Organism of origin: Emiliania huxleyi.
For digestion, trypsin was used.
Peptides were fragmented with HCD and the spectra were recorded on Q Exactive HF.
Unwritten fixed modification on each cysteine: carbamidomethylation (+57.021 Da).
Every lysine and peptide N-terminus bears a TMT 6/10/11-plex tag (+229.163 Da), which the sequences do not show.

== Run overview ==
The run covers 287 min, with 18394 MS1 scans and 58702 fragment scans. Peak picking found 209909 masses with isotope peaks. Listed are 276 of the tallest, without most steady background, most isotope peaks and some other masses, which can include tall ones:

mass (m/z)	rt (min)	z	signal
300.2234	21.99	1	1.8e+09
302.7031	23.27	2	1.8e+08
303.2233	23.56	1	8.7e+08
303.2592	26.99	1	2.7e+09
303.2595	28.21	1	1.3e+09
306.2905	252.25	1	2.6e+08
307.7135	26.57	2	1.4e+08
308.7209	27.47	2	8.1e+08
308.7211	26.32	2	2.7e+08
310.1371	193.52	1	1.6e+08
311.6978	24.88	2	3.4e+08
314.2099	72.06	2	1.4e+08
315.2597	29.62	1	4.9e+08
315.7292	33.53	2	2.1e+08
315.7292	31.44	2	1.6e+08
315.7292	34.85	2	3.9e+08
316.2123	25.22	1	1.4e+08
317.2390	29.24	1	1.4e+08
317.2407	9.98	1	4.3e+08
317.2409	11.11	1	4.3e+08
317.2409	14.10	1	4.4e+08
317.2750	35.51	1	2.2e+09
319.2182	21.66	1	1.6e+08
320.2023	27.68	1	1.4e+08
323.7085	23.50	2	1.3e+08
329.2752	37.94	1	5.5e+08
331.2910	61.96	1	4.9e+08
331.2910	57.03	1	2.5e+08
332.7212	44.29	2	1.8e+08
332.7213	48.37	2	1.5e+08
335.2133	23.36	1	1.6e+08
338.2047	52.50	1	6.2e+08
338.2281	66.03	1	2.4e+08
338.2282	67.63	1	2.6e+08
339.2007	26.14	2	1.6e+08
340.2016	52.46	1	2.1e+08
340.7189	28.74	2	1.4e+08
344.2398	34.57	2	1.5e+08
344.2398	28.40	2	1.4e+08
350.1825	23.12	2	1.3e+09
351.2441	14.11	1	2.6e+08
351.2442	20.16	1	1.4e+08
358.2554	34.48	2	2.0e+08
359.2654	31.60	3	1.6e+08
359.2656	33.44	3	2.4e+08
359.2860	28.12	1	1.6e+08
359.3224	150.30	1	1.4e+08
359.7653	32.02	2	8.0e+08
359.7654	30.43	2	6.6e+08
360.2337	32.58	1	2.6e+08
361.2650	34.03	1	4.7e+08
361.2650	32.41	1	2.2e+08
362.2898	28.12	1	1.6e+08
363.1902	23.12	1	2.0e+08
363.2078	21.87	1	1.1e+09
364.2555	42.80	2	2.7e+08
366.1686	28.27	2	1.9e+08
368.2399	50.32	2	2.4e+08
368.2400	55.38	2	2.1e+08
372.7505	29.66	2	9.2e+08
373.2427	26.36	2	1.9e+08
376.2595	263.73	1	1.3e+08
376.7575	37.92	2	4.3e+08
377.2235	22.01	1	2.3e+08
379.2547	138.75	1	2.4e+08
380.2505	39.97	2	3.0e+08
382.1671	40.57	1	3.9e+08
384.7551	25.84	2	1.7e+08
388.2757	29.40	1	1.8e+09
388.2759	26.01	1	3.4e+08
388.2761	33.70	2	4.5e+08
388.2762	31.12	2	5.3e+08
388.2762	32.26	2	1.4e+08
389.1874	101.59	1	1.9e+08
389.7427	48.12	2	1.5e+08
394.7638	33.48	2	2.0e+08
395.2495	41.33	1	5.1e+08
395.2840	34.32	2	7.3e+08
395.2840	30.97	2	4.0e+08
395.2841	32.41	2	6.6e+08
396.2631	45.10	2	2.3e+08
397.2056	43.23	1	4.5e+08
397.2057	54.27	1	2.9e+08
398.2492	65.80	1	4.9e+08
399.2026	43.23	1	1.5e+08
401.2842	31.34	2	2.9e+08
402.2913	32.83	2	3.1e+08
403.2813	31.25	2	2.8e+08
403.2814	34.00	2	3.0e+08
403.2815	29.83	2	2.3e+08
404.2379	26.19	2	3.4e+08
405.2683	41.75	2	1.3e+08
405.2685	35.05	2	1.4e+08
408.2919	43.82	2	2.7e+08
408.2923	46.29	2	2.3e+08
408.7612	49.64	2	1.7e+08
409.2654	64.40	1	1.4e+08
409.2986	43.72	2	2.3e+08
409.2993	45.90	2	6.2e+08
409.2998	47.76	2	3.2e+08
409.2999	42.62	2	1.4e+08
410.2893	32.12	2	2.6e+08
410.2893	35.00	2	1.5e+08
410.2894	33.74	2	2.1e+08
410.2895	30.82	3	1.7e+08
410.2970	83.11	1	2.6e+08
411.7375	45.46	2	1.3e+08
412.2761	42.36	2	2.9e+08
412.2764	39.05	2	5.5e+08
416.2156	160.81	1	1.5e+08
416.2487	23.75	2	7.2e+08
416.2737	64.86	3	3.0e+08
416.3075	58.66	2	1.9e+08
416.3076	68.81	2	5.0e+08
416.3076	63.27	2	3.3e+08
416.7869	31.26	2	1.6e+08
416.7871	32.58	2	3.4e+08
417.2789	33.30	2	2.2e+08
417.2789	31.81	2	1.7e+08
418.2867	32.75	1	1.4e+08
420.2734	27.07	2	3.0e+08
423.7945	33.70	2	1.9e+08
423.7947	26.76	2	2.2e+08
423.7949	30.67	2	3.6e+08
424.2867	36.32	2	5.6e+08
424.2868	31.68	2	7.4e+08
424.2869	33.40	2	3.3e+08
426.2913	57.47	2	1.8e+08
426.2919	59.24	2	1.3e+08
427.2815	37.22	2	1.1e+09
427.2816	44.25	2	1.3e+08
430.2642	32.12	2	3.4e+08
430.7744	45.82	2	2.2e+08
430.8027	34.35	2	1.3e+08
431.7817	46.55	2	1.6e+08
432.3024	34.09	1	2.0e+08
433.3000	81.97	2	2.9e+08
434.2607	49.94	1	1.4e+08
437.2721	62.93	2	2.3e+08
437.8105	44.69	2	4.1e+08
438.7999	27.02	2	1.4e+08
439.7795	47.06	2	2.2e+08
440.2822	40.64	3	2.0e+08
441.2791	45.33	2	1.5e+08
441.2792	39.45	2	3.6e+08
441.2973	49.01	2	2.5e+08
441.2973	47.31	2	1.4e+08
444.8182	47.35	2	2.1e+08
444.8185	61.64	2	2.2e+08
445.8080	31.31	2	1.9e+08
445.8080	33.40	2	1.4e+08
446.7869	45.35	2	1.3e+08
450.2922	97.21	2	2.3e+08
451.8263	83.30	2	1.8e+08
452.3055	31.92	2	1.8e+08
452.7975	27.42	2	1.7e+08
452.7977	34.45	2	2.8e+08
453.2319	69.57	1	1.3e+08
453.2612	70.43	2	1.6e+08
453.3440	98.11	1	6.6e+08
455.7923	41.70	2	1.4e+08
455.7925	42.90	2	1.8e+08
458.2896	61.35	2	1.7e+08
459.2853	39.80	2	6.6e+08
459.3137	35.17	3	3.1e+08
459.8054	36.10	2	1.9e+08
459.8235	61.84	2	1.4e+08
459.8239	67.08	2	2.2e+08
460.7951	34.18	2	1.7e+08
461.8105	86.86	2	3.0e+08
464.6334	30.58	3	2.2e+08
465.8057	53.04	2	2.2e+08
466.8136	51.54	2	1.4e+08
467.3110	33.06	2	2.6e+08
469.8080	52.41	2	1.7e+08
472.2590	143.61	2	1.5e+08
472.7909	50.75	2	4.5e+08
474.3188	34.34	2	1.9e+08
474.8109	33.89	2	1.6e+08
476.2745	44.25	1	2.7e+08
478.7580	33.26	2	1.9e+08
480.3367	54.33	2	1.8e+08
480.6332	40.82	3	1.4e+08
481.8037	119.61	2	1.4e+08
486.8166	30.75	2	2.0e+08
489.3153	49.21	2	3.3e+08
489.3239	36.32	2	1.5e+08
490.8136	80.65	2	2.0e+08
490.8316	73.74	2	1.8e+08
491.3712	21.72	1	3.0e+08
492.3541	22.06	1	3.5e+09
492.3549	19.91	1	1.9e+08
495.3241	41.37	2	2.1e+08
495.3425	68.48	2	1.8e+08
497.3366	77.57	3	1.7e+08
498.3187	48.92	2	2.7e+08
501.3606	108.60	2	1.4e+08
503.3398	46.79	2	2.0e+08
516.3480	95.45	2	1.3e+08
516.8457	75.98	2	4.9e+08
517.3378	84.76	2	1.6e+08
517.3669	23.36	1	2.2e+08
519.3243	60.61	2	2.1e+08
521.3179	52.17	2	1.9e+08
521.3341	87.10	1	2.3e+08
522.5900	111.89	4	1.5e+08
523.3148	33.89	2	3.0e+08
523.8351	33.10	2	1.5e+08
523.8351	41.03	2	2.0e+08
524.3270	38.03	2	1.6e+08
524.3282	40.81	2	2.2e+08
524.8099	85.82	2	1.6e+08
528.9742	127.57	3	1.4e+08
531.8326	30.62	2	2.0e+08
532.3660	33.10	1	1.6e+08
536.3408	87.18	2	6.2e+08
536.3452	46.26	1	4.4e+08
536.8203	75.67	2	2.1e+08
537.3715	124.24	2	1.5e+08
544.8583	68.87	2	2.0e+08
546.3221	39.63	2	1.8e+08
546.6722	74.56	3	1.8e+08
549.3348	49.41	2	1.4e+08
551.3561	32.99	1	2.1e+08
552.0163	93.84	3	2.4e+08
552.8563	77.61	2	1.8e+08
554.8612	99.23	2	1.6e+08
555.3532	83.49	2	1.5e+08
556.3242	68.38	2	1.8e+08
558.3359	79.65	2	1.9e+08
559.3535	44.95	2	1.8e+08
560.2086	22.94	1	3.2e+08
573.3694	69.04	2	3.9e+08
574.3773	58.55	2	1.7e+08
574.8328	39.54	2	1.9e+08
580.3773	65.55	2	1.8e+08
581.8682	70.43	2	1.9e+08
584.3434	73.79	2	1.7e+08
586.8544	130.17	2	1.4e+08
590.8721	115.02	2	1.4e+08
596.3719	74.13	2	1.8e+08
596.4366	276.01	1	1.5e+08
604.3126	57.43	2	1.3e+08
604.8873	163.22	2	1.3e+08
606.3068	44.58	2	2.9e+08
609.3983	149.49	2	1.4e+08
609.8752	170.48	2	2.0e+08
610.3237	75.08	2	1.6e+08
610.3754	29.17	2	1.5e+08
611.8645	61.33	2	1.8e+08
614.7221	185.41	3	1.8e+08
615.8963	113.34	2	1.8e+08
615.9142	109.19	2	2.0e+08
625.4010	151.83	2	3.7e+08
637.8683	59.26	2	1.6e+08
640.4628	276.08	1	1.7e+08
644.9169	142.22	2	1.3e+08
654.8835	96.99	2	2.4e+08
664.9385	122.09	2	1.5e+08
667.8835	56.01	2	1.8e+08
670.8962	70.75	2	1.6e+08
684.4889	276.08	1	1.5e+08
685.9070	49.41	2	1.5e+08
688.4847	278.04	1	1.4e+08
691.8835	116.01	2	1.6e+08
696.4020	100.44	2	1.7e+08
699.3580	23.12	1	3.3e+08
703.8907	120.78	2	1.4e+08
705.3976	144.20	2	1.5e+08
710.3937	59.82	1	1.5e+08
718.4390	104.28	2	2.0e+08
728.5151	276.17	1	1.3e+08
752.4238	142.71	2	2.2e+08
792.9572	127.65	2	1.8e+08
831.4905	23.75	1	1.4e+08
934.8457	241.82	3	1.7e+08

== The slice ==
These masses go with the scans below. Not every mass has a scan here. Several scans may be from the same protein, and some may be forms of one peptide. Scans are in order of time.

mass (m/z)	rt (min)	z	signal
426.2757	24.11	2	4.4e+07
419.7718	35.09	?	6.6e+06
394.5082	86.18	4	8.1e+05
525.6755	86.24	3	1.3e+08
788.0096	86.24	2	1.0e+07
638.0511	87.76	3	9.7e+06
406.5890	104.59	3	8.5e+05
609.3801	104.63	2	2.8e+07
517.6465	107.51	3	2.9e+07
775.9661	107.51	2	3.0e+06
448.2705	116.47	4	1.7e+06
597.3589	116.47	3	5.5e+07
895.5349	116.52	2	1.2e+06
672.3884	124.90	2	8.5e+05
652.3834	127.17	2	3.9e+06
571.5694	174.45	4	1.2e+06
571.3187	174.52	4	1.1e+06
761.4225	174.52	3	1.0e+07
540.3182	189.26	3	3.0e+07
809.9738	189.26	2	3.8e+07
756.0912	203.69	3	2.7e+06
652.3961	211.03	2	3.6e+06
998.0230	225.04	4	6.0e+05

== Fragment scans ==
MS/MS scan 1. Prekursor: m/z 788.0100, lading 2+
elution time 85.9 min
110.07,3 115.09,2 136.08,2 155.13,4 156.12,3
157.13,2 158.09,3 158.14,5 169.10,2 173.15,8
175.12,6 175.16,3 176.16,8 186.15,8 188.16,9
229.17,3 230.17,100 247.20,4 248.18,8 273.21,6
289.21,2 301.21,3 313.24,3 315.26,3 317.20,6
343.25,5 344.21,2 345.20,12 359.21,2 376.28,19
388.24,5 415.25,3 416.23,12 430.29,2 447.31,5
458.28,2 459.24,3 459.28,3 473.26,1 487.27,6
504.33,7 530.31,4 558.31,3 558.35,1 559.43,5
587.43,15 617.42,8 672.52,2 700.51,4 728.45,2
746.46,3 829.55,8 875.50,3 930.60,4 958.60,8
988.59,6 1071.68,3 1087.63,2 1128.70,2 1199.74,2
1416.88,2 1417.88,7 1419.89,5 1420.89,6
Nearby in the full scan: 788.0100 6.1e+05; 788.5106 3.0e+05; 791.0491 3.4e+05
Annotation:
  230.17 cleaved tag
  376.28 y1
  430.29 y2-NH3
  447.31 y2
  504.33 y3
  559.43 a1
  587.43 b1
  617.42 y4
  672.52 a2
  700.51 b2
  728.45 y5-H2O
  746.46 y5
  829.55 b3
  875.50 y6
  930.60 a4
  958.60 b4
  988.59 y7
  1071.68 b5
  1128.70 b6
  1199.74 b7
Candidate sequences:
- KLEELGAK: secure
Source protein: Uncharacterized protein (EMIHUDRAFT_415031, R1DMT6)

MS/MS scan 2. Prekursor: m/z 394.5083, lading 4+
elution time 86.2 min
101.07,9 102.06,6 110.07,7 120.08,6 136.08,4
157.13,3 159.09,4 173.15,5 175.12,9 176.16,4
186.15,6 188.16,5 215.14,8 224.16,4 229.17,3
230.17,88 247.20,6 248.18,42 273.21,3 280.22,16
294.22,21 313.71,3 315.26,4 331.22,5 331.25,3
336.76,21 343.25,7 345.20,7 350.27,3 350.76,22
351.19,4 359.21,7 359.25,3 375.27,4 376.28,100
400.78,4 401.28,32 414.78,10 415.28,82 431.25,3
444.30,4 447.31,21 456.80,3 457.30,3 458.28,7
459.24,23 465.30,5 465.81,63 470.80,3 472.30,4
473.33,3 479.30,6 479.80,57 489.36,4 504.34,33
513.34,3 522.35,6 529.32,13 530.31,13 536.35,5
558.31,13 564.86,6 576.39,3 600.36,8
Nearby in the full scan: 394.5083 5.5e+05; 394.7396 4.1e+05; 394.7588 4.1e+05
Same neutral mass as scan 1, in a different charge state and at about the same time. Shared peaks include scan 1's y1, y2 and y3.
Annotation:
  102.06 E immonium
  224.16 y2++
  230.17 cleaved tag
  294.22 b1++
  350.76 b2++
  359.25 y1-NH3
  376.28 y1
  415.28 b3++
  447.31 y2
  470.80 b4-H2O++
  479.80 b4++
  504.34 y3
  536.35 b5++
  564.86 b6++
Candidate sequences:
- KLEELGAK: secure
Source protein: Uncharacterized protein (EMIHUDRAFT_415031, R1DMT6)

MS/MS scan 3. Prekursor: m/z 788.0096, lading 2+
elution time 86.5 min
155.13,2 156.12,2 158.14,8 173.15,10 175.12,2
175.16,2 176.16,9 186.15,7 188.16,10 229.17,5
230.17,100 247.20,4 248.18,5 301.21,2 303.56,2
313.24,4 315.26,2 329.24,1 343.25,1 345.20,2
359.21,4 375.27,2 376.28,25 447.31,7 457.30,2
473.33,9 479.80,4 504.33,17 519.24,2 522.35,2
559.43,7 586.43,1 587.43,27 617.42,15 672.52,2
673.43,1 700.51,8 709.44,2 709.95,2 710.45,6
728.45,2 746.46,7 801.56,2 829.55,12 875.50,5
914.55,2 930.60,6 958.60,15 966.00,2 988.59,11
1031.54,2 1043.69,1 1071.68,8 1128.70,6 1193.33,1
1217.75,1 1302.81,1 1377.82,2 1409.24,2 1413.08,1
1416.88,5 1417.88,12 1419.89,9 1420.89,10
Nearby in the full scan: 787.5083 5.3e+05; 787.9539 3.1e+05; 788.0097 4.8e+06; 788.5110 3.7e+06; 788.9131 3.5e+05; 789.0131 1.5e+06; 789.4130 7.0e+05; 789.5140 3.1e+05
Same neutral mass as scan 2, at another charge and at about the same time. Recurring here: that scan's b4++, y1, y2 and y3.
Annotation:
  230.17 cleaved tag
  376.28 y1
  447.31 y2
  479.80 b4++
  504.33 y3
  559.43 a1
  587.43 b1
  617.42 y4
  672.52 a2
  700.51 b2
  728.45 y5-H2O
  746.46 y5
  801.56 a3
  829.55 b3
  875.50 y6
  930.60 a4
  958.60 b4
  988.59 y7
  1043.69 a5
  1071.68 b5
  1128.70 b6
Candidate sequences:
- KLEELGAK: secure
Source protein: Uncharacterized protein (EMIHUDRAFT_415031, R1DMT6)

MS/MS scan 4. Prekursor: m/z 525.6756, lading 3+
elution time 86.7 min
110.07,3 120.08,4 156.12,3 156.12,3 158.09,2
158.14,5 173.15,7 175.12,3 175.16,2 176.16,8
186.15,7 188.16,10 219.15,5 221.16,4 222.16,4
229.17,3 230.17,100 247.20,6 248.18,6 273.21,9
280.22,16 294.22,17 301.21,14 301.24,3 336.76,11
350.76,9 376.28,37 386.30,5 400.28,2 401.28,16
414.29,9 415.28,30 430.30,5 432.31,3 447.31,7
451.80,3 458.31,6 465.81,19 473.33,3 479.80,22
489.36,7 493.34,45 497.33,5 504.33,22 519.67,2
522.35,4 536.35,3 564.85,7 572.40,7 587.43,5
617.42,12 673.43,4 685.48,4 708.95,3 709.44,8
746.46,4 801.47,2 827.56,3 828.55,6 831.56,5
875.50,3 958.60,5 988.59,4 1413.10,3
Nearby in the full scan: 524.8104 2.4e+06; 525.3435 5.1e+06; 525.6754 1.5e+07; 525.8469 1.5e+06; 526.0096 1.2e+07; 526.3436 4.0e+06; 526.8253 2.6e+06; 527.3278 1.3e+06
The same neutral mass as scan 3, in a different charge state and at about the same time. Shared peaks include scan 3's b4++, y1, y2, y3, y4, y5, y6 and y7.
Annotation:
  230.17 cleaved tag
  294.22 b1++
  350.76 b2++
  376.28 y1
  415.28 b3++
  447.31 y2
  479.80 b4++
  504.33 y3
  519.67 parent-H2O+++
  536.35 b5++
  564.85 b6++
  587.43 b1
  617.42 y4
  746.46 y5
  875.50 y6
  958.60 b4
  988.59 y7
Candidate sequences:
- KLEELGAK: secure
Source protein: Uncharacterized protein (EMIHUDRAFT_415031, R1DMT6)

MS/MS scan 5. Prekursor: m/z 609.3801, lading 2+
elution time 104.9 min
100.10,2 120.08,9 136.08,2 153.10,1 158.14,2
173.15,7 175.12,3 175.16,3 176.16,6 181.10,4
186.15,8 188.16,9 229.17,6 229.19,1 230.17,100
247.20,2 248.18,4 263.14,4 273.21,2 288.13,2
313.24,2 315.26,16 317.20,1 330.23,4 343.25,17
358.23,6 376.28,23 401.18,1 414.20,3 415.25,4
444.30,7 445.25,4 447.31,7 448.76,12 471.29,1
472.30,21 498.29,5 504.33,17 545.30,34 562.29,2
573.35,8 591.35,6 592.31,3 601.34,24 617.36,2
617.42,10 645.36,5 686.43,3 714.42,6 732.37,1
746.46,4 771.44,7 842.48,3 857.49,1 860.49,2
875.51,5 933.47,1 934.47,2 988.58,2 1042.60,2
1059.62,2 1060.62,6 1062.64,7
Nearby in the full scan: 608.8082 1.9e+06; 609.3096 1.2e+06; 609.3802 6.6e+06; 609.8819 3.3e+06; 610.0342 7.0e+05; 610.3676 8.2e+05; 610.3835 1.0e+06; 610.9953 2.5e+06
Against scan 2, the neutral mass is about 357.26 Da lighter. Shared peaks include that scan's y1, y2 and y3.
Annotation:
  230.17 cleaved tag
  315.26 a1
  343.25 b1
  376.28 y1
  444.30 a2
  447.31 y2
  472.30 b2
  504.33 y3
  573.35 a3
  601.34 b3
  617.42 y4
  686.43 a4
  714.42 b4
  746.46 y5
  771.44 b5
  842.48 b6
  857.49 y6-H2O
  875.51 y6
Candidate sequences:
- LEELGAK: secure
Source protein: Uncharacterized protein (EMIHUDRAFT_415031, R1DMT6)

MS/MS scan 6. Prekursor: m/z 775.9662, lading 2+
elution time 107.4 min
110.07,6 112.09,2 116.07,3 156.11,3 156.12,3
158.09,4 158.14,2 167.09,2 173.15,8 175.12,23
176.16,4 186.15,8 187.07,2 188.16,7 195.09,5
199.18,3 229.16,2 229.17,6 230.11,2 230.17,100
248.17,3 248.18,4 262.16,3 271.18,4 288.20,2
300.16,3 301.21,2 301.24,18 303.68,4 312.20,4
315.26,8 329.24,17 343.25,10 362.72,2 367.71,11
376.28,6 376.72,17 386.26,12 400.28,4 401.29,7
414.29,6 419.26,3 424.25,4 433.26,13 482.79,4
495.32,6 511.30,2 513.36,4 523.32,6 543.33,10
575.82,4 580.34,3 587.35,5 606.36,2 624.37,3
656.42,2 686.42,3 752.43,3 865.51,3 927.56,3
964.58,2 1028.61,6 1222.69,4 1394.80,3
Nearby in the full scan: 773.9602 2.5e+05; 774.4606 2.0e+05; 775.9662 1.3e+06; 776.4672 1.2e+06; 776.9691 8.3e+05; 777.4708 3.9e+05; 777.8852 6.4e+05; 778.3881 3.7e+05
Annotation:
  110.07 H immonium
  112.09 R-NH3 immonium
  158.09 y1-NH3
  175.12 y1
  230.17 cleaved tag
  271.18 y2-NH3
  288.20 y2
  300.16 internal-GEI
  301.24 a1
  329.24 b1
  386.26 b2
  401.29 y3
  424.25 b6-H2O++
  433.26 b6++
  482.79 b7++
  495.32 a3
  511.30 b8++
  523.32 b3
  575.82 b9++
  587.35 y5
  606.36 b4-H2O
  624.37 b4
  686.42 y6
  752.43 b5
  865.51 b6
  927.56 y8
  964.58 b7
  1028.61 y9
  1222.69 y11
Candidate sequences:
- VGHTQLVGEIIR: secure
Source protein: H(+)-transporting two-sector ATPase (ATPVA, R1FNW2)

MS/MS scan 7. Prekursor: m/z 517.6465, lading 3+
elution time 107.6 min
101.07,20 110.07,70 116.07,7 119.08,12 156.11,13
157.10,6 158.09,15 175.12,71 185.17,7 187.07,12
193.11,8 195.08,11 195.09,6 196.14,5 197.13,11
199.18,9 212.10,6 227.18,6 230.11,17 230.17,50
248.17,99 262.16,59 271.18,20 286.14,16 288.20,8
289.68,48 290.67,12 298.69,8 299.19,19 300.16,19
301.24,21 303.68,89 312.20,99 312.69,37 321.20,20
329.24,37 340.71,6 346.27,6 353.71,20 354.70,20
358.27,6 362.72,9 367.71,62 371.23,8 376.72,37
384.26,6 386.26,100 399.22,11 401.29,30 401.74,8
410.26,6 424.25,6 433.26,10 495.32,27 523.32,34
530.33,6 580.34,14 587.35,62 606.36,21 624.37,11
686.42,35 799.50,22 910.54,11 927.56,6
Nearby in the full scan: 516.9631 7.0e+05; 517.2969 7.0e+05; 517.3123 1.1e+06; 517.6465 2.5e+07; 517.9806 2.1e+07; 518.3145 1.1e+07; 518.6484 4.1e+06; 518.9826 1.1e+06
The same neutral mass as scan 6, in a different charge state and at about the same time. Recurring here: that scan's b4, b6++, y1, y2, y3, y5, y6 and y8.
Annotation:
  101.07 Q immonium
  110.07 H immonium
  157.10 internal-VG
  158.09 y1-NH3
  175.12 y1
  187.07 internal-GE
  195.09 internal-GH
  199.18 internal-II-CO
  212.10 internal-TQ-H2O
  227.18 internal-II
  230.11 internal-TQ
  230.17 cleaved tag
  262.16 b3++
  271.18 y2-NH3
  286.14 internal-VGE
  288.20 y2
  300.16 internal-GEI
  301.24 a1
  303.68 b4-H2O++
  312.69 b4++
  329.24 b1
  358.27 a2
  367.71 b5-H2O++
  376.72 b5++
  384.26 y3-NH3
  386.26 b2
  399.22 internal-LVGE
  401.29 y3
  424.25 b6-H2O++
  433.26 b6++
  495.32 a3
  523.32 b3
  530.33 y4
  587.35 y5
  606.36 b4-H2O
  624.37 b4
  686.42 y6
  799.50 y7
  910.54 y8-NH3
  927.56 y8
Candidate sequences:
- VGHTQLVGEIIR: secure
Source protein: H(+)-transporting two-sector ATPase (ATPVA, R1FNW2)

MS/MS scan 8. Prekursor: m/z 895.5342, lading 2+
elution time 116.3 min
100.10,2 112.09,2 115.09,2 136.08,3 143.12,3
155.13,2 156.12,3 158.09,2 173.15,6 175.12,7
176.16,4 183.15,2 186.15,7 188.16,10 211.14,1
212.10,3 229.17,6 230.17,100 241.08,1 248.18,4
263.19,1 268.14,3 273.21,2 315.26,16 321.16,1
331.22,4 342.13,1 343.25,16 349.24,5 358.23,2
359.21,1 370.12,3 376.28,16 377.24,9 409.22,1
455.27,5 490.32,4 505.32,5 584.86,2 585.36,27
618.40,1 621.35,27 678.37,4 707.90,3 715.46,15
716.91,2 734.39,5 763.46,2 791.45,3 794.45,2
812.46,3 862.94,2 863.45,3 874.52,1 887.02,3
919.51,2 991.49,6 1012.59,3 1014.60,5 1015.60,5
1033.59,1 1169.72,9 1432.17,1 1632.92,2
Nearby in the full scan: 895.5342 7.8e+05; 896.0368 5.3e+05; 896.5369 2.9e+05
Annotation:
  112.09 R-NH3 immonium
  136.08 Y immonium
  230.17 cleaved tag
  315.26 a1
  343.25 b1
  376.28 y1
  455.27 internal-GIQR
  505.32 y2
  585.36 y8++
  618.40 y3
  621.35 b3
  678.37 b4
  707.90 b10++
  715.46 y4
  763.46 a5
  791.45 b5
  887.02 parent-NH3++
  919.51 b6
  1169.72 y8
Candidate sequences:
- IYDGIQRPLEK: secure
Source protein: H(+)-transporting two-sector ATPase (ATPVA, R1FNW2)

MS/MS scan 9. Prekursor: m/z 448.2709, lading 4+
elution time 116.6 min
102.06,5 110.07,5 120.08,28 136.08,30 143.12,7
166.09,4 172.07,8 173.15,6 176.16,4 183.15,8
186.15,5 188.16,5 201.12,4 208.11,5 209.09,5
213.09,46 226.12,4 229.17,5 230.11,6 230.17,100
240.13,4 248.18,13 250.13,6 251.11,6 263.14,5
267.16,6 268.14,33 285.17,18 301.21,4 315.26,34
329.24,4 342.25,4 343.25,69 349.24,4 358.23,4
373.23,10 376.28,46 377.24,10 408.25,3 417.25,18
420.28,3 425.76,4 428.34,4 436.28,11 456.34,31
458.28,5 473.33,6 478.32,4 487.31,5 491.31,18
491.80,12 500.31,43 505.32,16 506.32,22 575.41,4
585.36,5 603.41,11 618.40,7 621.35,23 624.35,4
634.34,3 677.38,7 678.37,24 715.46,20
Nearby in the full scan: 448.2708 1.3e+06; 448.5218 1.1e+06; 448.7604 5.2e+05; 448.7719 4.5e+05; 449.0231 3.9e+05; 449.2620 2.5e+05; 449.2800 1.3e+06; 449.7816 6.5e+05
The same neutral mass as scan 8, at another charge and at about the same time. Recurring here: scan 8's b1, b3, b4, y1, y2, y3, y4 and y8++.
Annotation:
  102.06 E immonium
  136.08 Y immonium
  230.17 cleaved tag
  285.17 internal-QR
  315.26 a1
  343.25 b1
  358.23 y4++
  376.28 y1
  436.28 y5++
  478.32 a2
  487.31 y2-H2O
  491.31 y6-H2O++
  491.80 y6-NH3++
  500.31 y6++
  505.32 y2
  506.32 b2
  585.36 y8++
  618.40 y3
  621.35 b3
  678.37 b4
  715.46 y4
Candidate sequences:
- IYDGIQRPLEK: secure
Source protein: H(+)-transporting two-sector ATPase (ATPVA, R1FNW2)

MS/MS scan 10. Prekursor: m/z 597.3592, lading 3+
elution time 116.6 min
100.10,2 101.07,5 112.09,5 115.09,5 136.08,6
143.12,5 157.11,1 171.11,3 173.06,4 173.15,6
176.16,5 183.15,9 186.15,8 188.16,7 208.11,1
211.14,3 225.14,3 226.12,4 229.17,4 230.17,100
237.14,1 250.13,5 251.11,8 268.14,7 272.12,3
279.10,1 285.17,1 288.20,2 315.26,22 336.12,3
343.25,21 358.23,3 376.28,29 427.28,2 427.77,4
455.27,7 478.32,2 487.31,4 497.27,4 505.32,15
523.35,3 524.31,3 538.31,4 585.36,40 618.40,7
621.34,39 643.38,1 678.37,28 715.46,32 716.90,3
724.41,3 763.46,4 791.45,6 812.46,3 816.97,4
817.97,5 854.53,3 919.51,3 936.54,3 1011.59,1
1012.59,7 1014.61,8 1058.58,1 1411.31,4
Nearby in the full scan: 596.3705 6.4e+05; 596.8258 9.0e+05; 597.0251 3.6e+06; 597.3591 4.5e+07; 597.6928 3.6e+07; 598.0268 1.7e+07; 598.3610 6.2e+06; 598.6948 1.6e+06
Same neutral mass as scan 9, at another charge and at about the same time. Recurring here: scan 9's b3, b4, y1, y2, y3, y4, y4++ and y8++.
Annotation:
  101.07 Q immonium
  112.09 R-NH3 immonium
  136.08 Y immonium
  143.12 internal-GI-CO
  171.11 internal-GI
  173.06 internal-DG
  183.15 internal-PL-CO
  211.14 internal-PL
  230.17 cleaved tag
  279.10 internal-YD
  285.17 internal-QR
  315.26 a1
  336.12 internal-YDG
  343.25 b1
  358.23 y4++
  376.28 y1
  427.28 y5-H2O++
  427.77 y5-NH3++
  455.27 internal-GIQR
  478.32 a2
  487.31 y2-H2O
  505.32 y2
  538.31 b7++
  585.36 y8++
  618.40 y3
  621.34 b3
  643.38 b9++
  678.37 b4
  715.46 y4
  724.41 y10++
  763.46 a5
  791.45 b5
  854.53 y5-NH3
  919.51 b6
  1058.58 b7-NH3
Candidate sequences:
- IYDGIQRPLEK: secure
Source protein: H(+)-transporting two-sector ATPase (ATPVA, R1FNW2)

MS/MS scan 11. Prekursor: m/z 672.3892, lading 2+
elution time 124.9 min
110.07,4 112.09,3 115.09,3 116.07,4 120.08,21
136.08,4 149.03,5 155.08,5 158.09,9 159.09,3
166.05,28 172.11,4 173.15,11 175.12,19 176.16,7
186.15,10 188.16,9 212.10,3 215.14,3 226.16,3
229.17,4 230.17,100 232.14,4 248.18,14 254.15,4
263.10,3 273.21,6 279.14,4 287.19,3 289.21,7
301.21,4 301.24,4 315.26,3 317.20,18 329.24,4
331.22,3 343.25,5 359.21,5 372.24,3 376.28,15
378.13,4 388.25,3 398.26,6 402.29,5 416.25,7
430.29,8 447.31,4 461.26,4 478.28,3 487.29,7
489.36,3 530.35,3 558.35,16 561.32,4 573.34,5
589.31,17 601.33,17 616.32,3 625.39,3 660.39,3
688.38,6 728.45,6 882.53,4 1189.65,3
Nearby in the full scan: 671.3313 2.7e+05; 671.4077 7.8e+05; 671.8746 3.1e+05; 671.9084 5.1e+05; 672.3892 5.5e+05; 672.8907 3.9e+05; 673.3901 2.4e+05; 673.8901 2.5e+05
Annotation:
  112.09 R-NH3 immonium
  158.09 y1-NH3
  175.12 y1
  230.17 cleaved tag
  232.14 y2
  289.21 a1
  317.20 b1
  402.29 a2
  430.29 b2
  530.35 a3
  558.35 b3
  616.32 y6
  728.45 b5
  882.53 b7
Candidate sequences:
- SLQLGPGVMGR: secure
Source protein: H(+)-transporting two-sector ATPase (ATPVA, R1FNW2)

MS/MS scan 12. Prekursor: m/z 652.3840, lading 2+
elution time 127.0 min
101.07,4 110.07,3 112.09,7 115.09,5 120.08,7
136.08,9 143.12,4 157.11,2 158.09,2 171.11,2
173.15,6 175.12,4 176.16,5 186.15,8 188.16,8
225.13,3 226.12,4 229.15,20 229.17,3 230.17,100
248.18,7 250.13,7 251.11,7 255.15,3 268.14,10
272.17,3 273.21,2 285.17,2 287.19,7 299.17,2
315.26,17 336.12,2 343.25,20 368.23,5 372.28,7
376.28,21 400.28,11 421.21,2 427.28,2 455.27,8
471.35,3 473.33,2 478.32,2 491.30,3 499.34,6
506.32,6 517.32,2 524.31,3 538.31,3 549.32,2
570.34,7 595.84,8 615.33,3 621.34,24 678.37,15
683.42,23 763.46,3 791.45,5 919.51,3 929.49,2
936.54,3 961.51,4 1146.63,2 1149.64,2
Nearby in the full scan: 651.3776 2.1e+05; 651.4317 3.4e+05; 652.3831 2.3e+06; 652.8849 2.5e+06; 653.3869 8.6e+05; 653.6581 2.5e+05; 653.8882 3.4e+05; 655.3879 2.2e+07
Relative to scan 8, the neutral mass is about 486.30 Da lighter. The peaks in common include scan 8's b1, b3, b4, b5 and b6. Shifted by that mass: scan 8's y4 to 229.15 (y2 here), y8 to 683.42 (y6 here).
Annotation:
  101.07 Q immonium
  112.09 R-NH3 immonium
  136.08 Y immonium
  229.15 y2
  230.17 cleaved tag
  299.17 internal-GIQ
  315.26 a1
  336.12 internal-YDG
  343.25 b1
  368.23 y3-NH3
  455.27 internal-GIQR
  478.32 a2
  506.32 b2
  538.31 b7++
  621.34 b3
  678.37 b4
  683.42 y6
  763.46 a5
  791.45 b5
  919.51 b6
  961.51 y8
Candidate sequences:
- IYDGIQRPL: secure
Source protein: H(+)-transporting two-sector ATPase (ATPVA, R1FNW2)

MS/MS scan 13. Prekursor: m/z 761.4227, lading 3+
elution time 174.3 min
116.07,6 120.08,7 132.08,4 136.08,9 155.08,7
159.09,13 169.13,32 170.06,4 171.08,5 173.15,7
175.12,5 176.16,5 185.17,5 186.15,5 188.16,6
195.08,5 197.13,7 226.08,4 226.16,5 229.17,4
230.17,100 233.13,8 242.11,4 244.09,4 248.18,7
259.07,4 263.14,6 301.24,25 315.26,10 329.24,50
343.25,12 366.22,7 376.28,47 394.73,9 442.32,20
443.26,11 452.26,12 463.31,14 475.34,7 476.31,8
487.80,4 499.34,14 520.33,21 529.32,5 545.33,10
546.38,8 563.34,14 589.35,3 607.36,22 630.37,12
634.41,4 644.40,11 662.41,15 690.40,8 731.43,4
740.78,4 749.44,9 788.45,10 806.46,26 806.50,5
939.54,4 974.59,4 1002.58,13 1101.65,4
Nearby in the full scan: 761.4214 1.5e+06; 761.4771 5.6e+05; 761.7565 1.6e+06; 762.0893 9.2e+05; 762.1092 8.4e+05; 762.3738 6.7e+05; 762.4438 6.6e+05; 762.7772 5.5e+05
Annotation:
  120.08 F immonium
  155.08 internal-GP
  169.13 internal-PV-CO
  197.13 internal-PV
  226.08 internal-NE-H2O
  230.17 cleaved tag
  242.11 internal-SGP
  244.09 internal-NE
  301.24 a1
  329.24 b1
  376.28 y1
  463.31 y2
  476.31 b2
  520.33 y3
  545.33 b3-H2O
  563.34 b3
  589.35 y4-H2O
  607.36 y4
  634.41 a4
  644.40 b4-H2O
  662.41 b4
  690.40 y5-CH4SO
  731.43 b5-H2O
  749.44 b5
  788.45 b6-H2O
  806.46 b6
  974.59 a8
  1002.58 b8
  1101.65 b9
Candidate sequences:
- VFSVSGPVVIANEM[+15.9949]SGSK: secure
Source protein: H(+)-transporting two-sector ATPase (ATPVA, R1FNW2)

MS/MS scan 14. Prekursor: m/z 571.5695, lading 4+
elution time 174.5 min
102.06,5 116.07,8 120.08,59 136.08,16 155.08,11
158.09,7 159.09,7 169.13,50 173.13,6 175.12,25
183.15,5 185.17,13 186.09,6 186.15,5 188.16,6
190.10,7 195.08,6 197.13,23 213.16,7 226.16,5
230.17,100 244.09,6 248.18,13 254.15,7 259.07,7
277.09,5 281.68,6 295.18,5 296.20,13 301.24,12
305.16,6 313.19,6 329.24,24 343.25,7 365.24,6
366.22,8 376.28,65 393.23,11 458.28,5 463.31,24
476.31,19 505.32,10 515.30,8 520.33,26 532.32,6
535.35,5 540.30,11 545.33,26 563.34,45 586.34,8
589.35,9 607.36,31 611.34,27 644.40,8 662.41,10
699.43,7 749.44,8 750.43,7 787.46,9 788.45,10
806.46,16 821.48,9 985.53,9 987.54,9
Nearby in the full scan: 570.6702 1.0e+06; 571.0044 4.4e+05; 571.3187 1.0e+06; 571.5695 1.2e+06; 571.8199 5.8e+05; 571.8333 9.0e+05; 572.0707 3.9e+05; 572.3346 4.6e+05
Annotation:
  102.06 E immonium
  120.08 F immonium
  155.08 internal-GP
  158.09 internal-AN-CO
  169.13 internal-PV-CO
  185.17 internal-VI-CO
  186.09 internal-AN
  197.13 internal-PV
  213.16 internal-VI
  230.17 cleaved tag
  244.09 internal-NE
  254.15 internal-GPV
  259.07 internal-EM[+15.9949]-H2O
  277.09 internal-EM[+15.9949]
  295.18 y4-H2O++
  296.20 internal-PVV
  301.24 a1
  329.24 b1
  376.28 y1
  463.31 y2
  476.31 b2
  520.33 y3
  535.35 a3
  545.33 b3-H2O
  563.34 b3
  589.35 y4-H2O
  607.36 y4
  644.40 b4-H2O
  662.41 b4
  749.44 b5
  788.45 b6-H2O
  806.46 b6
Candidate sequences:
- VFSVSGPVVIANEM[+15.9949]SGSK with an M+1 precursor: probable
Source protein: H(+)-transporting two-sector ATPase (ATPVA, R1FNW2)

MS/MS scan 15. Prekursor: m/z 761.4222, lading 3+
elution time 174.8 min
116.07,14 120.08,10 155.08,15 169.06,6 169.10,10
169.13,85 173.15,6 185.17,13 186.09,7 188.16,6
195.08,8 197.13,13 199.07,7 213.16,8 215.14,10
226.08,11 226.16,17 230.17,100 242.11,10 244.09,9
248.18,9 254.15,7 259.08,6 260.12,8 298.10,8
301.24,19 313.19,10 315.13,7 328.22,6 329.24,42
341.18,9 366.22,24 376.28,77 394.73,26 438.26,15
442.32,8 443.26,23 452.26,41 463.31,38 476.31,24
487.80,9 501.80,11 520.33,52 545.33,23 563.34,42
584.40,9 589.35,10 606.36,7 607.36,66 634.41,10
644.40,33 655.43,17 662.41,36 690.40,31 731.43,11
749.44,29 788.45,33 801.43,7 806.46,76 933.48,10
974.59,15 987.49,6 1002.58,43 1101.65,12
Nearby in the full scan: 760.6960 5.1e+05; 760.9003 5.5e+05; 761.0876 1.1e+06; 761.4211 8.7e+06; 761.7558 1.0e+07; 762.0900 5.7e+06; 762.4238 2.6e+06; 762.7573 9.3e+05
Same precursor as scan 13. Shared peaks include that scan's b5, b6, b8, b9, y1, y2, y3 and y4.
Annotation:
  120.08 F immonium
  155.08 internal-GP
  169.13 internal-PV-CO
  185.17 internal-VI-CO
  186.09 internal-AN
  197.13 internal-PV
  213.16 internal-VI
  226.08 internal-NE-H2O
  230.17 cleaved tag
  242.11 internal-SGP
  244.09 internal-NE
  254.15 internal-GPV
  301.24 a1
  315.13 internal-ANE
  329.24 b1
  341.18 internal-VSGP
  376.28 y1
  463.31 y2
  476.31 b2
  520.33 y3
  545.33 b3-H2O
  563.34 b3
  589.35 y4-H2O
  607.36 y4
  634.41 a4
  644.40 b4-H2O
  662.41 b4
  690.40 y5-CH4SO
  731.43 b5-H2O
  749.44 b5
  788.45 b6-H2O
  806.46 b6
  933.48 y7-CH4SO
  974.59 a8
  1002.58 b8
  1101.65 b9
Candidate sequences:
- VFSVSGPVVIANEM[+15.9949]SGSK: secure
Source protein: H(+)-transporting two-sector ATPase (ATPVA, R1FNW2)

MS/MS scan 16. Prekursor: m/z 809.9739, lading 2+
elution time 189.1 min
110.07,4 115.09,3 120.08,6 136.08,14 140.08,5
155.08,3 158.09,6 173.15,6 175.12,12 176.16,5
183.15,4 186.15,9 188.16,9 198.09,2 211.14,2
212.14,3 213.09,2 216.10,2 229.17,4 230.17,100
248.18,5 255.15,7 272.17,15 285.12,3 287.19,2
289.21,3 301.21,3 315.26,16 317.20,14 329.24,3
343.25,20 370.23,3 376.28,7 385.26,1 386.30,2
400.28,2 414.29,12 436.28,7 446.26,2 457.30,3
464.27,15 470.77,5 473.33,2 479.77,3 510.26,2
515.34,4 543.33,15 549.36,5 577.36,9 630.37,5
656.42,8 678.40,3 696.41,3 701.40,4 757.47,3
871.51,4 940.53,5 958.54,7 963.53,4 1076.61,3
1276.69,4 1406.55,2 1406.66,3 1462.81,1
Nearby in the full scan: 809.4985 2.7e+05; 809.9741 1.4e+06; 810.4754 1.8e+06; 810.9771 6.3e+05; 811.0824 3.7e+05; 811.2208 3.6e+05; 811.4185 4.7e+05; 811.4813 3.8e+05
Annotation:
  136.08 Y immonium
  158.09 y1-NH3
  175.12 y1
  230.17 cleaved tag
  255.15 y2-NH3
  272.17 y2
  315.26 a1
  343.25 b1
  385.26 y3
  386.30 a2
  414.29 b2
  515.34 a3
  543.33 b3
  656.42 b4
  757.47 b5
  871.51 b6
  940.53 b7-H2O
  958.54 b7
  963.53 y8
  1076.61 y9
  1276.69 y11
Candidate sequences:
- IAELTNSIYIPR: secure
Source protein: H(+)-transporting two-sector ATPase (ATPVA, R1FNW2)

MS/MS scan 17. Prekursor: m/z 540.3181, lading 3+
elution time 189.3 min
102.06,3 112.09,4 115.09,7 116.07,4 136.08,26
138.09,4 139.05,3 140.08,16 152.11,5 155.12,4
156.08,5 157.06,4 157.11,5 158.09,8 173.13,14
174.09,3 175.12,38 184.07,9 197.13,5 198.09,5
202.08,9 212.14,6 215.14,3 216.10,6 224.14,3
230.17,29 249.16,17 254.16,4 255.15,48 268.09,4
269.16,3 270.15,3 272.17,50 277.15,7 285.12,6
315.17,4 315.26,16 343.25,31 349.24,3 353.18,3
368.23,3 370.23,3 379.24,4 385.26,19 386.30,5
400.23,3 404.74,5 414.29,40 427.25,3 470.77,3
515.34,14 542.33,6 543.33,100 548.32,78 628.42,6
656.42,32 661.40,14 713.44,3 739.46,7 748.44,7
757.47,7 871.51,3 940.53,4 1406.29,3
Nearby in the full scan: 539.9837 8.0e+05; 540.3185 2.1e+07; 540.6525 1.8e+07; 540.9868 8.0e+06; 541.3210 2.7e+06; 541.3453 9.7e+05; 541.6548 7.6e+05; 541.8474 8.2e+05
Same neutral mass as scan 16, at another charge and at about the same time. Recurring here: scan 16's b2, b3, b4, b5, b6, y1, y2 and y3.
Annotation:
  102.06 E immonium
  112.09 R-NH3 immonium
  136.08 Y immonium
  157.11 y1-H2O
  158.09 y1-NH3
  174.09 internal-NS-CO
  175.12 y1
  184.07 internal-NS-H2O
  197.13 internal-LT-H2O
  198.09 internal-TN-H2O
  202.08 internal-NS
  215.14 internal-LT
  216.10 internal-TN
  230.17 cleaved tag
  249.16 internal-IY-CO
  254.16 y2-H2O
  255.15 y2-NH3
  272.17 y2
  277.15 internal-IY
  315.17 internal-NSI
  315.26 a1
  343.25 b1
  368.23 y3-NH3
  385.26 y3
  386.30 a2
  414.29 b2
  515.34 a3
  543.33 b3
  548.32 y4
  628.42 a4
  656.42 b4
  661.40 y5
  739.46 b5-H2O
  748.44 y6
  757.47 b5
  871.51 b6
  940.53 b7-H2O
Candidate sequences:
- IAELTNSIYIPR: secure
Source protein: H(+)-transporting two-sector ATPase (ATPVA, R1FNW2)

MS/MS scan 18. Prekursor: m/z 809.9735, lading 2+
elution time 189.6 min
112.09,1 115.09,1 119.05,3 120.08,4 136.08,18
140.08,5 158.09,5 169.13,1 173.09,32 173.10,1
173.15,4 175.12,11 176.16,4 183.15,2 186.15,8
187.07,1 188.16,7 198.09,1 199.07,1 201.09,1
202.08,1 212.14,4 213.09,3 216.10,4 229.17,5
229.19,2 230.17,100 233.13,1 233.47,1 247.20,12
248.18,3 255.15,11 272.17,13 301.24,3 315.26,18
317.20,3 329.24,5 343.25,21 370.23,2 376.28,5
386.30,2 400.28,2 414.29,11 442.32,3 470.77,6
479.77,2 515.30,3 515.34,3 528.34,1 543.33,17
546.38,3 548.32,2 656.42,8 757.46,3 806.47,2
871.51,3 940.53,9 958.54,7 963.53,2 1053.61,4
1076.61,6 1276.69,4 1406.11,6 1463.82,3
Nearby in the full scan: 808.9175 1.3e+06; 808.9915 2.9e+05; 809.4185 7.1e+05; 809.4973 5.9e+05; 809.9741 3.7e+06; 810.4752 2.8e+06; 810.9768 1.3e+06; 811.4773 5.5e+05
Same neutral mass as scan 17, at another charge and at about the same time. Recurring here: that scan's b2, b3, b4, b5, b6, y1, y2 and y4.
Annotation:
  112.09 R-NH3 immonium
  136.08 Y immonium
  158.09 y1-NH3
  173.09 internal-AE-CO
  175.12 y1
  198.09 internal-TN-H2O
  201.09 internal-AE
  202.08 internal-NS
  216.10 internal-TN
  230.17 cleaved tag
  255.15 y2-NH3
  272.17 y2
  315.26 a1
  343.25 b1
  386.30 a2
  414.29 b2
  515.34 a3
  543.33 b3
  548.32 y4
  656.42 b4
  757.46 b5
  871.51 b6
  940.53 b7-H2O
  958.54 b7
  963.53 y8
  1053.61 b8-H2O
  1076.61 y9
  1276.69 y11
Candidate sequences:
- IAELTNSIYIPR: secure
Source protein: H(+)-transporting two-sector ATPase (ATPVA, R1FNW2)

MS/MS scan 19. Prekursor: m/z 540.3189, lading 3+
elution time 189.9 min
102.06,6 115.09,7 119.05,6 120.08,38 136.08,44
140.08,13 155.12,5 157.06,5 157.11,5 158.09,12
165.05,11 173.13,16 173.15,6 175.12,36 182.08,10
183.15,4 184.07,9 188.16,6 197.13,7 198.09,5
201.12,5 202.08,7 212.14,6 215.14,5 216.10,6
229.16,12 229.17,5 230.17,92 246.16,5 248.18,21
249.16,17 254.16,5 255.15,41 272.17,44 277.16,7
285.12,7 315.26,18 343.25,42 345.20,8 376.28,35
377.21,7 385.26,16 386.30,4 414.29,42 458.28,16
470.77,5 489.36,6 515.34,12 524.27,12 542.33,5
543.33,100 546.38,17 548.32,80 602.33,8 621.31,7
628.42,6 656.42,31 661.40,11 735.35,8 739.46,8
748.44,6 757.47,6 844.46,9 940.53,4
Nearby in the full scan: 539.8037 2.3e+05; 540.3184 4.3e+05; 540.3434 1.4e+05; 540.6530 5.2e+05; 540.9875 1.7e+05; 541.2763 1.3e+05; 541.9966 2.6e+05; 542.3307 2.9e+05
The same neutral mass as scan 16, at another charge. The peaks in common include scan 16's b1, b2, b3, b4, b5, y1, y2 and y3.
Annotation:
  102.06 E immonium
  136.08 Y immonium
  157.11 y1-H2O
  158.09 y1-NH3
  173.13 internal-SI-CO
  175.12 y1
  184.07 internal-NS-H2O
  197.13 internal-LT-H2O
  198.09 internal-TN-H2O
  201.12 internal-SI
  202.08 internal-NS
  215.14 internal-LT
  216.10 internal-TN
  230.17 cleaved tag
  249.16 internal-IY-CO
  254.16 y2-H2O
  255.15 y2-NH3
  272.17 y2
  277.16 internal-IY
  315.26 a1
  343.25 b1
  385.26 y3
  386.30 a2
  414.29 b2
  515.34 a3
  543.33 b3
  548.32 y4
  628.42 a4
  656.42 b4
  661.40 y5
  739.46 b5-H2O
  748.44 y6
  757.47 b5
  844.46 y7-H2O
  940.53 b7-H2O
Candidate sequences:
- IAELTNSIYIPR: secure
Source protein: H(+)-transporting two-sector ATPase (ATPVA, R1FNW2)

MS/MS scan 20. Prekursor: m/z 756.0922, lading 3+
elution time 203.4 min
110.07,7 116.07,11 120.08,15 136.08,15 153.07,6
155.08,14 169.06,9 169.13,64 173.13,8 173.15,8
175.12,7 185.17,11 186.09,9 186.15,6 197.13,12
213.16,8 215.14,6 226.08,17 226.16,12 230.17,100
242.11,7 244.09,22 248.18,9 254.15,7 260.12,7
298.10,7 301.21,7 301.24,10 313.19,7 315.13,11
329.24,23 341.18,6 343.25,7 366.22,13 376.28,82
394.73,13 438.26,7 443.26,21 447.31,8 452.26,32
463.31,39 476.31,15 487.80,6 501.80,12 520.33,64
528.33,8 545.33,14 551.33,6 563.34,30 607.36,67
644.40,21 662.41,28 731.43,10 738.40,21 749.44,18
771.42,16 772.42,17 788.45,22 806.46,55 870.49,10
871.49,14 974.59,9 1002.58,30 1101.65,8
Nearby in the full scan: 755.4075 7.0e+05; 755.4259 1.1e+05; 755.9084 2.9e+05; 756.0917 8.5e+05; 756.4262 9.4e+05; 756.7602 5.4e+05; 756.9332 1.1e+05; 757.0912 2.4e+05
Against scan 15, the neutral mass is about 15.99 Da lighter. Recurring here: that scan's b5, b6, b8, b9, y1, y2, y3 and y4.
Annotation:
  120.08 F immonium
  155.08 internal-GP
  169.13 internal-PV-CO
  185.17 internal-VI-CO
  186.09 internal-AN
  197.13 internal-PV
  213.16 internal-VI
  226.08 internal-NE-H2O
  230.17 cleaved tag
  242.11 internal-SGP
  244.09 internal-NE
  254.15 internal-GPV
  301.24 a1
  315.13 internal-ANE
  329.24 b1
  341.18 internal-VSGP
  376.28 y1
  463.31 y2
  476.31 b2
  520.33 y3
  545.33 b3-H2O
  563.34 b3
  607.36 y4
  644.40 b4-H2O
  662.41 b4
  731.43 b5-H2O
  738.40 y5
  749.44 b5
  788.45 b6-H2O
  806.46 b6
  974.59 a8
  1002.58 b8
  1101.65 b9
Candidate sequences:
- VFSVSGPVVIANEMSGSK: secure
Source protein: H(+)-transporting two-sector ATPase (ATPVA, R1FNW2)

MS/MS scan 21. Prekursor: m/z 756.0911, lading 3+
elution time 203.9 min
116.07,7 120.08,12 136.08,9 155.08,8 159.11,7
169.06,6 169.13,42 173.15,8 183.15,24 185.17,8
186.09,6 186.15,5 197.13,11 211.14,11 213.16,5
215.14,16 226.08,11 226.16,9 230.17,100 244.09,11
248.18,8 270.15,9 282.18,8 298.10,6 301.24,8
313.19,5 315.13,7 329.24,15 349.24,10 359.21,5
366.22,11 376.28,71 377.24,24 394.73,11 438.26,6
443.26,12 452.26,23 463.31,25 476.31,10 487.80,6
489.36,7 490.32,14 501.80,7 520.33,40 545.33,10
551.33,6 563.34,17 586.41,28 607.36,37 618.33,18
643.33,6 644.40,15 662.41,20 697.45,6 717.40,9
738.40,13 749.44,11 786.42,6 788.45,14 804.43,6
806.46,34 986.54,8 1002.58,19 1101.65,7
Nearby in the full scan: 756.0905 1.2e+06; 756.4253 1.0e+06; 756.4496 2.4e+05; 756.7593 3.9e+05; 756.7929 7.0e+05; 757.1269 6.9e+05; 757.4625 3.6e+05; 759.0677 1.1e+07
The same precursor as scan 20. Shared peaks include that scan's b6, b8, b9, y1, y2, y3, y4 and y5.
Annotation:
  120.08 F immonium
  230.17 cleaved tag
  301.24 a1
  315.13 internal-ANE
  329.24 b1
  376.28 y1
  463.31 y2
  476.31 b2
  520.33 y3
  545.33 b3-H2O
  563.34 b3
  607.36 y4
  644.40 b4-H2O
  662.41 b4
  738.40 y5
  749.44 b5
  788.45 b6-H2O
  806.46 b6
  1002.58 b8
  1101.65 b9
Candidate sequences:
- VFSVSGPVVIANEMSGSK: secure
Source protein: H(+)-transporting two-sector ATPase (ATPVA, R1FNW2)

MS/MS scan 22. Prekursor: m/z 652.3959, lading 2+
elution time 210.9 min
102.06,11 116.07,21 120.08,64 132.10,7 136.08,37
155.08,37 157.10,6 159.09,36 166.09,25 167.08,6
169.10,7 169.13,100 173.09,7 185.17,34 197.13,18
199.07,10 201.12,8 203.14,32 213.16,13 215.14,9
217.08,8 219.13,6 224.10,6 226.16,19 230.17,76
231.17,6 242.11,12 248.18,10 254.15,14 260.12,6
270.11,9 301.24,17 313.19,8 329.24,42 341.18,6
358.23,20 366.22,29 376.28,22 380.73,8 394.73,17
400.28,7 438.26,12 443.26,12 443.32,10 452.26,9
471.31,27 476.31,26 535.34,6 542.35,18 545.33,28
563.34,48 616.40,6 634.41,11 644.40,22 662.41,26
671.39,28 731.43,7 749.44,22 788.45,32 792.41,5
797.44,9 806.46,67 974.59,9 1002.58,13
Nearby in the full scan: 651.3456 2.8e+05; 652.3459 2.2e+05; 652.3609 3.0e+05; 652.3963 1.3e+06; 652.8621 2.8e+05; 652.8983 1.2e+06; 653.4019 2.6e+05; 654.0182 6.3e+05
Compared with scan 21, this peptide measures about 962.47 Da lighter. The peaks in common include scan 21's b1, b2, b3, b4, b5, b6 and b8.
Annotation:
  120.08 F immonium
  203.14 y2
  224.10 internal-SGP-H2O
  230.17 cleaved tag
  242.11 internal-SGP
  254.15 internal-GPV
  301.24 a1
  329.24 b1
  341.18 internal-VSGP
  476.31 b2
  535.34 a3
  545.33 b3-H2O
  563.34 b3
  634.41 a4
  644.40 b4-H2O
  662.41 b4
  731.43 b5-H2O
  749.44 b5
  788.45 b6-H2O
  806.46 b6
  974.59 a8
  1002.58 b8
Candidate sequences:
- VFSVSGPVVIA: secure
Source protein: H(+)-transporting two-sector ATPase (ATPVA, R1FNW2)

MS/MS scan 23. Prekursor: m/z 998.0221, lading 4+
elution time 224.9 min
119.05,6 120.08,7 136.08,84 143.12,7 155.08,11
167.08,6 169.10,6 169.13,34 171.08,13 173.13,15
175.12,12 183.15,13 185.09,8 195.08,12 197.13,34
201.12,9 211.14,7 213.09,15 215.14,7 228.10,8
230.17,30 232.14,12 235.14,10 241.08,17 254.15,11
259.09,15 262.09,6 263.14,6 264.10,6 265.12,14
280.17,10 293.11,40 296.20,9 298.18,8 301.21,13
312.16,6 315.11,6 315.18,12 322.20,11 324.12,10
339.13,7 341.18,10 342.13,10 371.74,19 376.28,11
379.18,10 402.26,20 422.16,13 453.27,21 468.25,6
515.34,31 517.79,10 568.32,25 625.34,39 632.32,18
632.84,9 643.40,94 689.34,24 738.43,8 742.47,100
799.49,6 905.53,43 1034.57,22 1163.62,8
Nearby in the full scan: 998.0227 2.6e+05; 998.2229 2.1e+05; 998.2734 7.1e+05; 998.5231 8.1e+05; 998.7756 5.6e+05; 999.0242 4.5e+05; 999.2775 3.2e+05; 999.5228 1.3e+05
Annotation:
  136.08 Y immonium
  155.08 internal-GP
  169.13 internal-PV-CO
  173.13 internal-TV-CO
  175.12 y1
  183.15 internal-PL-CO
  185.09 internal-DP-CO
  197.13 internal-PV
  201.12 internal-TV
  211.14 internal-PL
  213.09 internal-DP
  215.14 internal-TI
  230.17 cleaved tag
  232.14 y2
  235.14 internal-VY-CO
  241.08 internal-EE-H2O
  254.15 internal-PGV
  259.09 internal-EE
  262.09 internal-CT
  263.14 internal-VY
  265.12 internal-YE-CO
  280.17 internal-PLS-H2O
  293.11 internal-YE
  296.20 internal-PVV
  298.18 internal-PLS
  301.21 b1
  312.16 internal-DPV
  315.18 y3-CH4SO
  379.18 y3
  402.26 b2
  422.16 internal-YEE
  515.34 b3
  568.32 y6-CH4SO
  625.34 y7-CH4SO
  632.32 y6
  643.40 b4
  689.34 y7
  738.43 y8-CH4SO
  742.47 b5
  905.53 b6
  1034.57 b7
  1163.62 b8
Candidate sequences:
- ATIQVYEETSGLTVGDPVVCTAQPLSLQLGPGVM[+15.9949]GR: probable
Source protein: H(+)-transporting two-sector ATPase (ATPVA, R1FNW2)

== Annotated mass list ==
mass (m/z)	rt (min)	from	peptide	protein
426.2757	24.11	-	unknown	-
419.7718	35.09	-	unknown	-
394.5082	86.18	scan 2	KLEELGAK	Uncharacterized protein (R1DMT6)
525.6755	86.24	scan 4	KLEELGAK	Uncharacterized protein (R1DMT6)
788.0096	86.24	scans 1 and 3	KLEELGAK	Uncharacterized protein (R1DMT6)
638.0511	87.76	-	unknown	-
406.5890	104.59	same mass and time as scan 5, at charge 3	LEELGAK	Uncharacterized protein (R1DMT6)
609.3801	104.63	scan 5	LEELGAK	Uncharacterized protein (R1DMT6)
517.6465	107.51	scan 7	VGHTQLVGEIIR	ATPVA
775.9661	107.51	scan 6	VGHTQLVGEIIR	ATPVA
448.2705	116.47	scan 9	IYDGIQRPLEK	ATPVA
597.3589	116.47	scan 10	IYDGIQRPLEK	ATPVA
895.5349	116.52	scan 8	IYDGIQRPLEK	ATPVA
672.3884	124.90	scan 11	SLQLGPGVMGR	ATPVA
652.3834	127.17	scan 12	IYDGIQRPL	ATPVA
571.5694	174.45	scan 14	VFSVSGPVVIANEM[+15.9949]SGSK with an M+1 precursor	ATPVA
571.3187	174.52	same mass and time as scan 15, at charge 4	VFSVSGPVVIANEM[+15.9949]SGSK	ATPVA
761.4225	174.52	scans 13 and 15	VFSVSGPVVIANEM[+15.9949]SGSK	ATPVA
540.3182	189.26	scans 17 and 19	IAELTNSIYIPR	ATPVA
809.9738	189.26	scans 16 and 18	IAELTNSIYIPR	ATPVA
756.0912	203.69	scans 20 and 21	VFSVSGPVVIANEMSGSK	ATPVA
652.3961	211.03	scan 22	VFSVSGPVVIA	ATPVA
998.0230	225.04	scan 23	ATIQVYEETSGLTVGDPVVCTAQPLSLQLGPGVM[+15.9949]GR	ATPVA

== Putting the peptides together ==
- Scans 1, 2, 3, 4 and 5: 2 peptides of Uncharacterized protein (EMIHUDRAFT_415031, R1DMT6). These scans cover residues 154-161 of its 165 residues.
- Scans 6, 7, 8, 9, 10, 11, 12, 13, 14, 15, 16, 17, 18, 19, 20, 21, 22 and 23: 8 peptides of H(+)-transporting two-sector ATPase (ATPVA, R1FNW2). These scans cover residues 11-28, 35-46 and 52-110 of its 604 residues.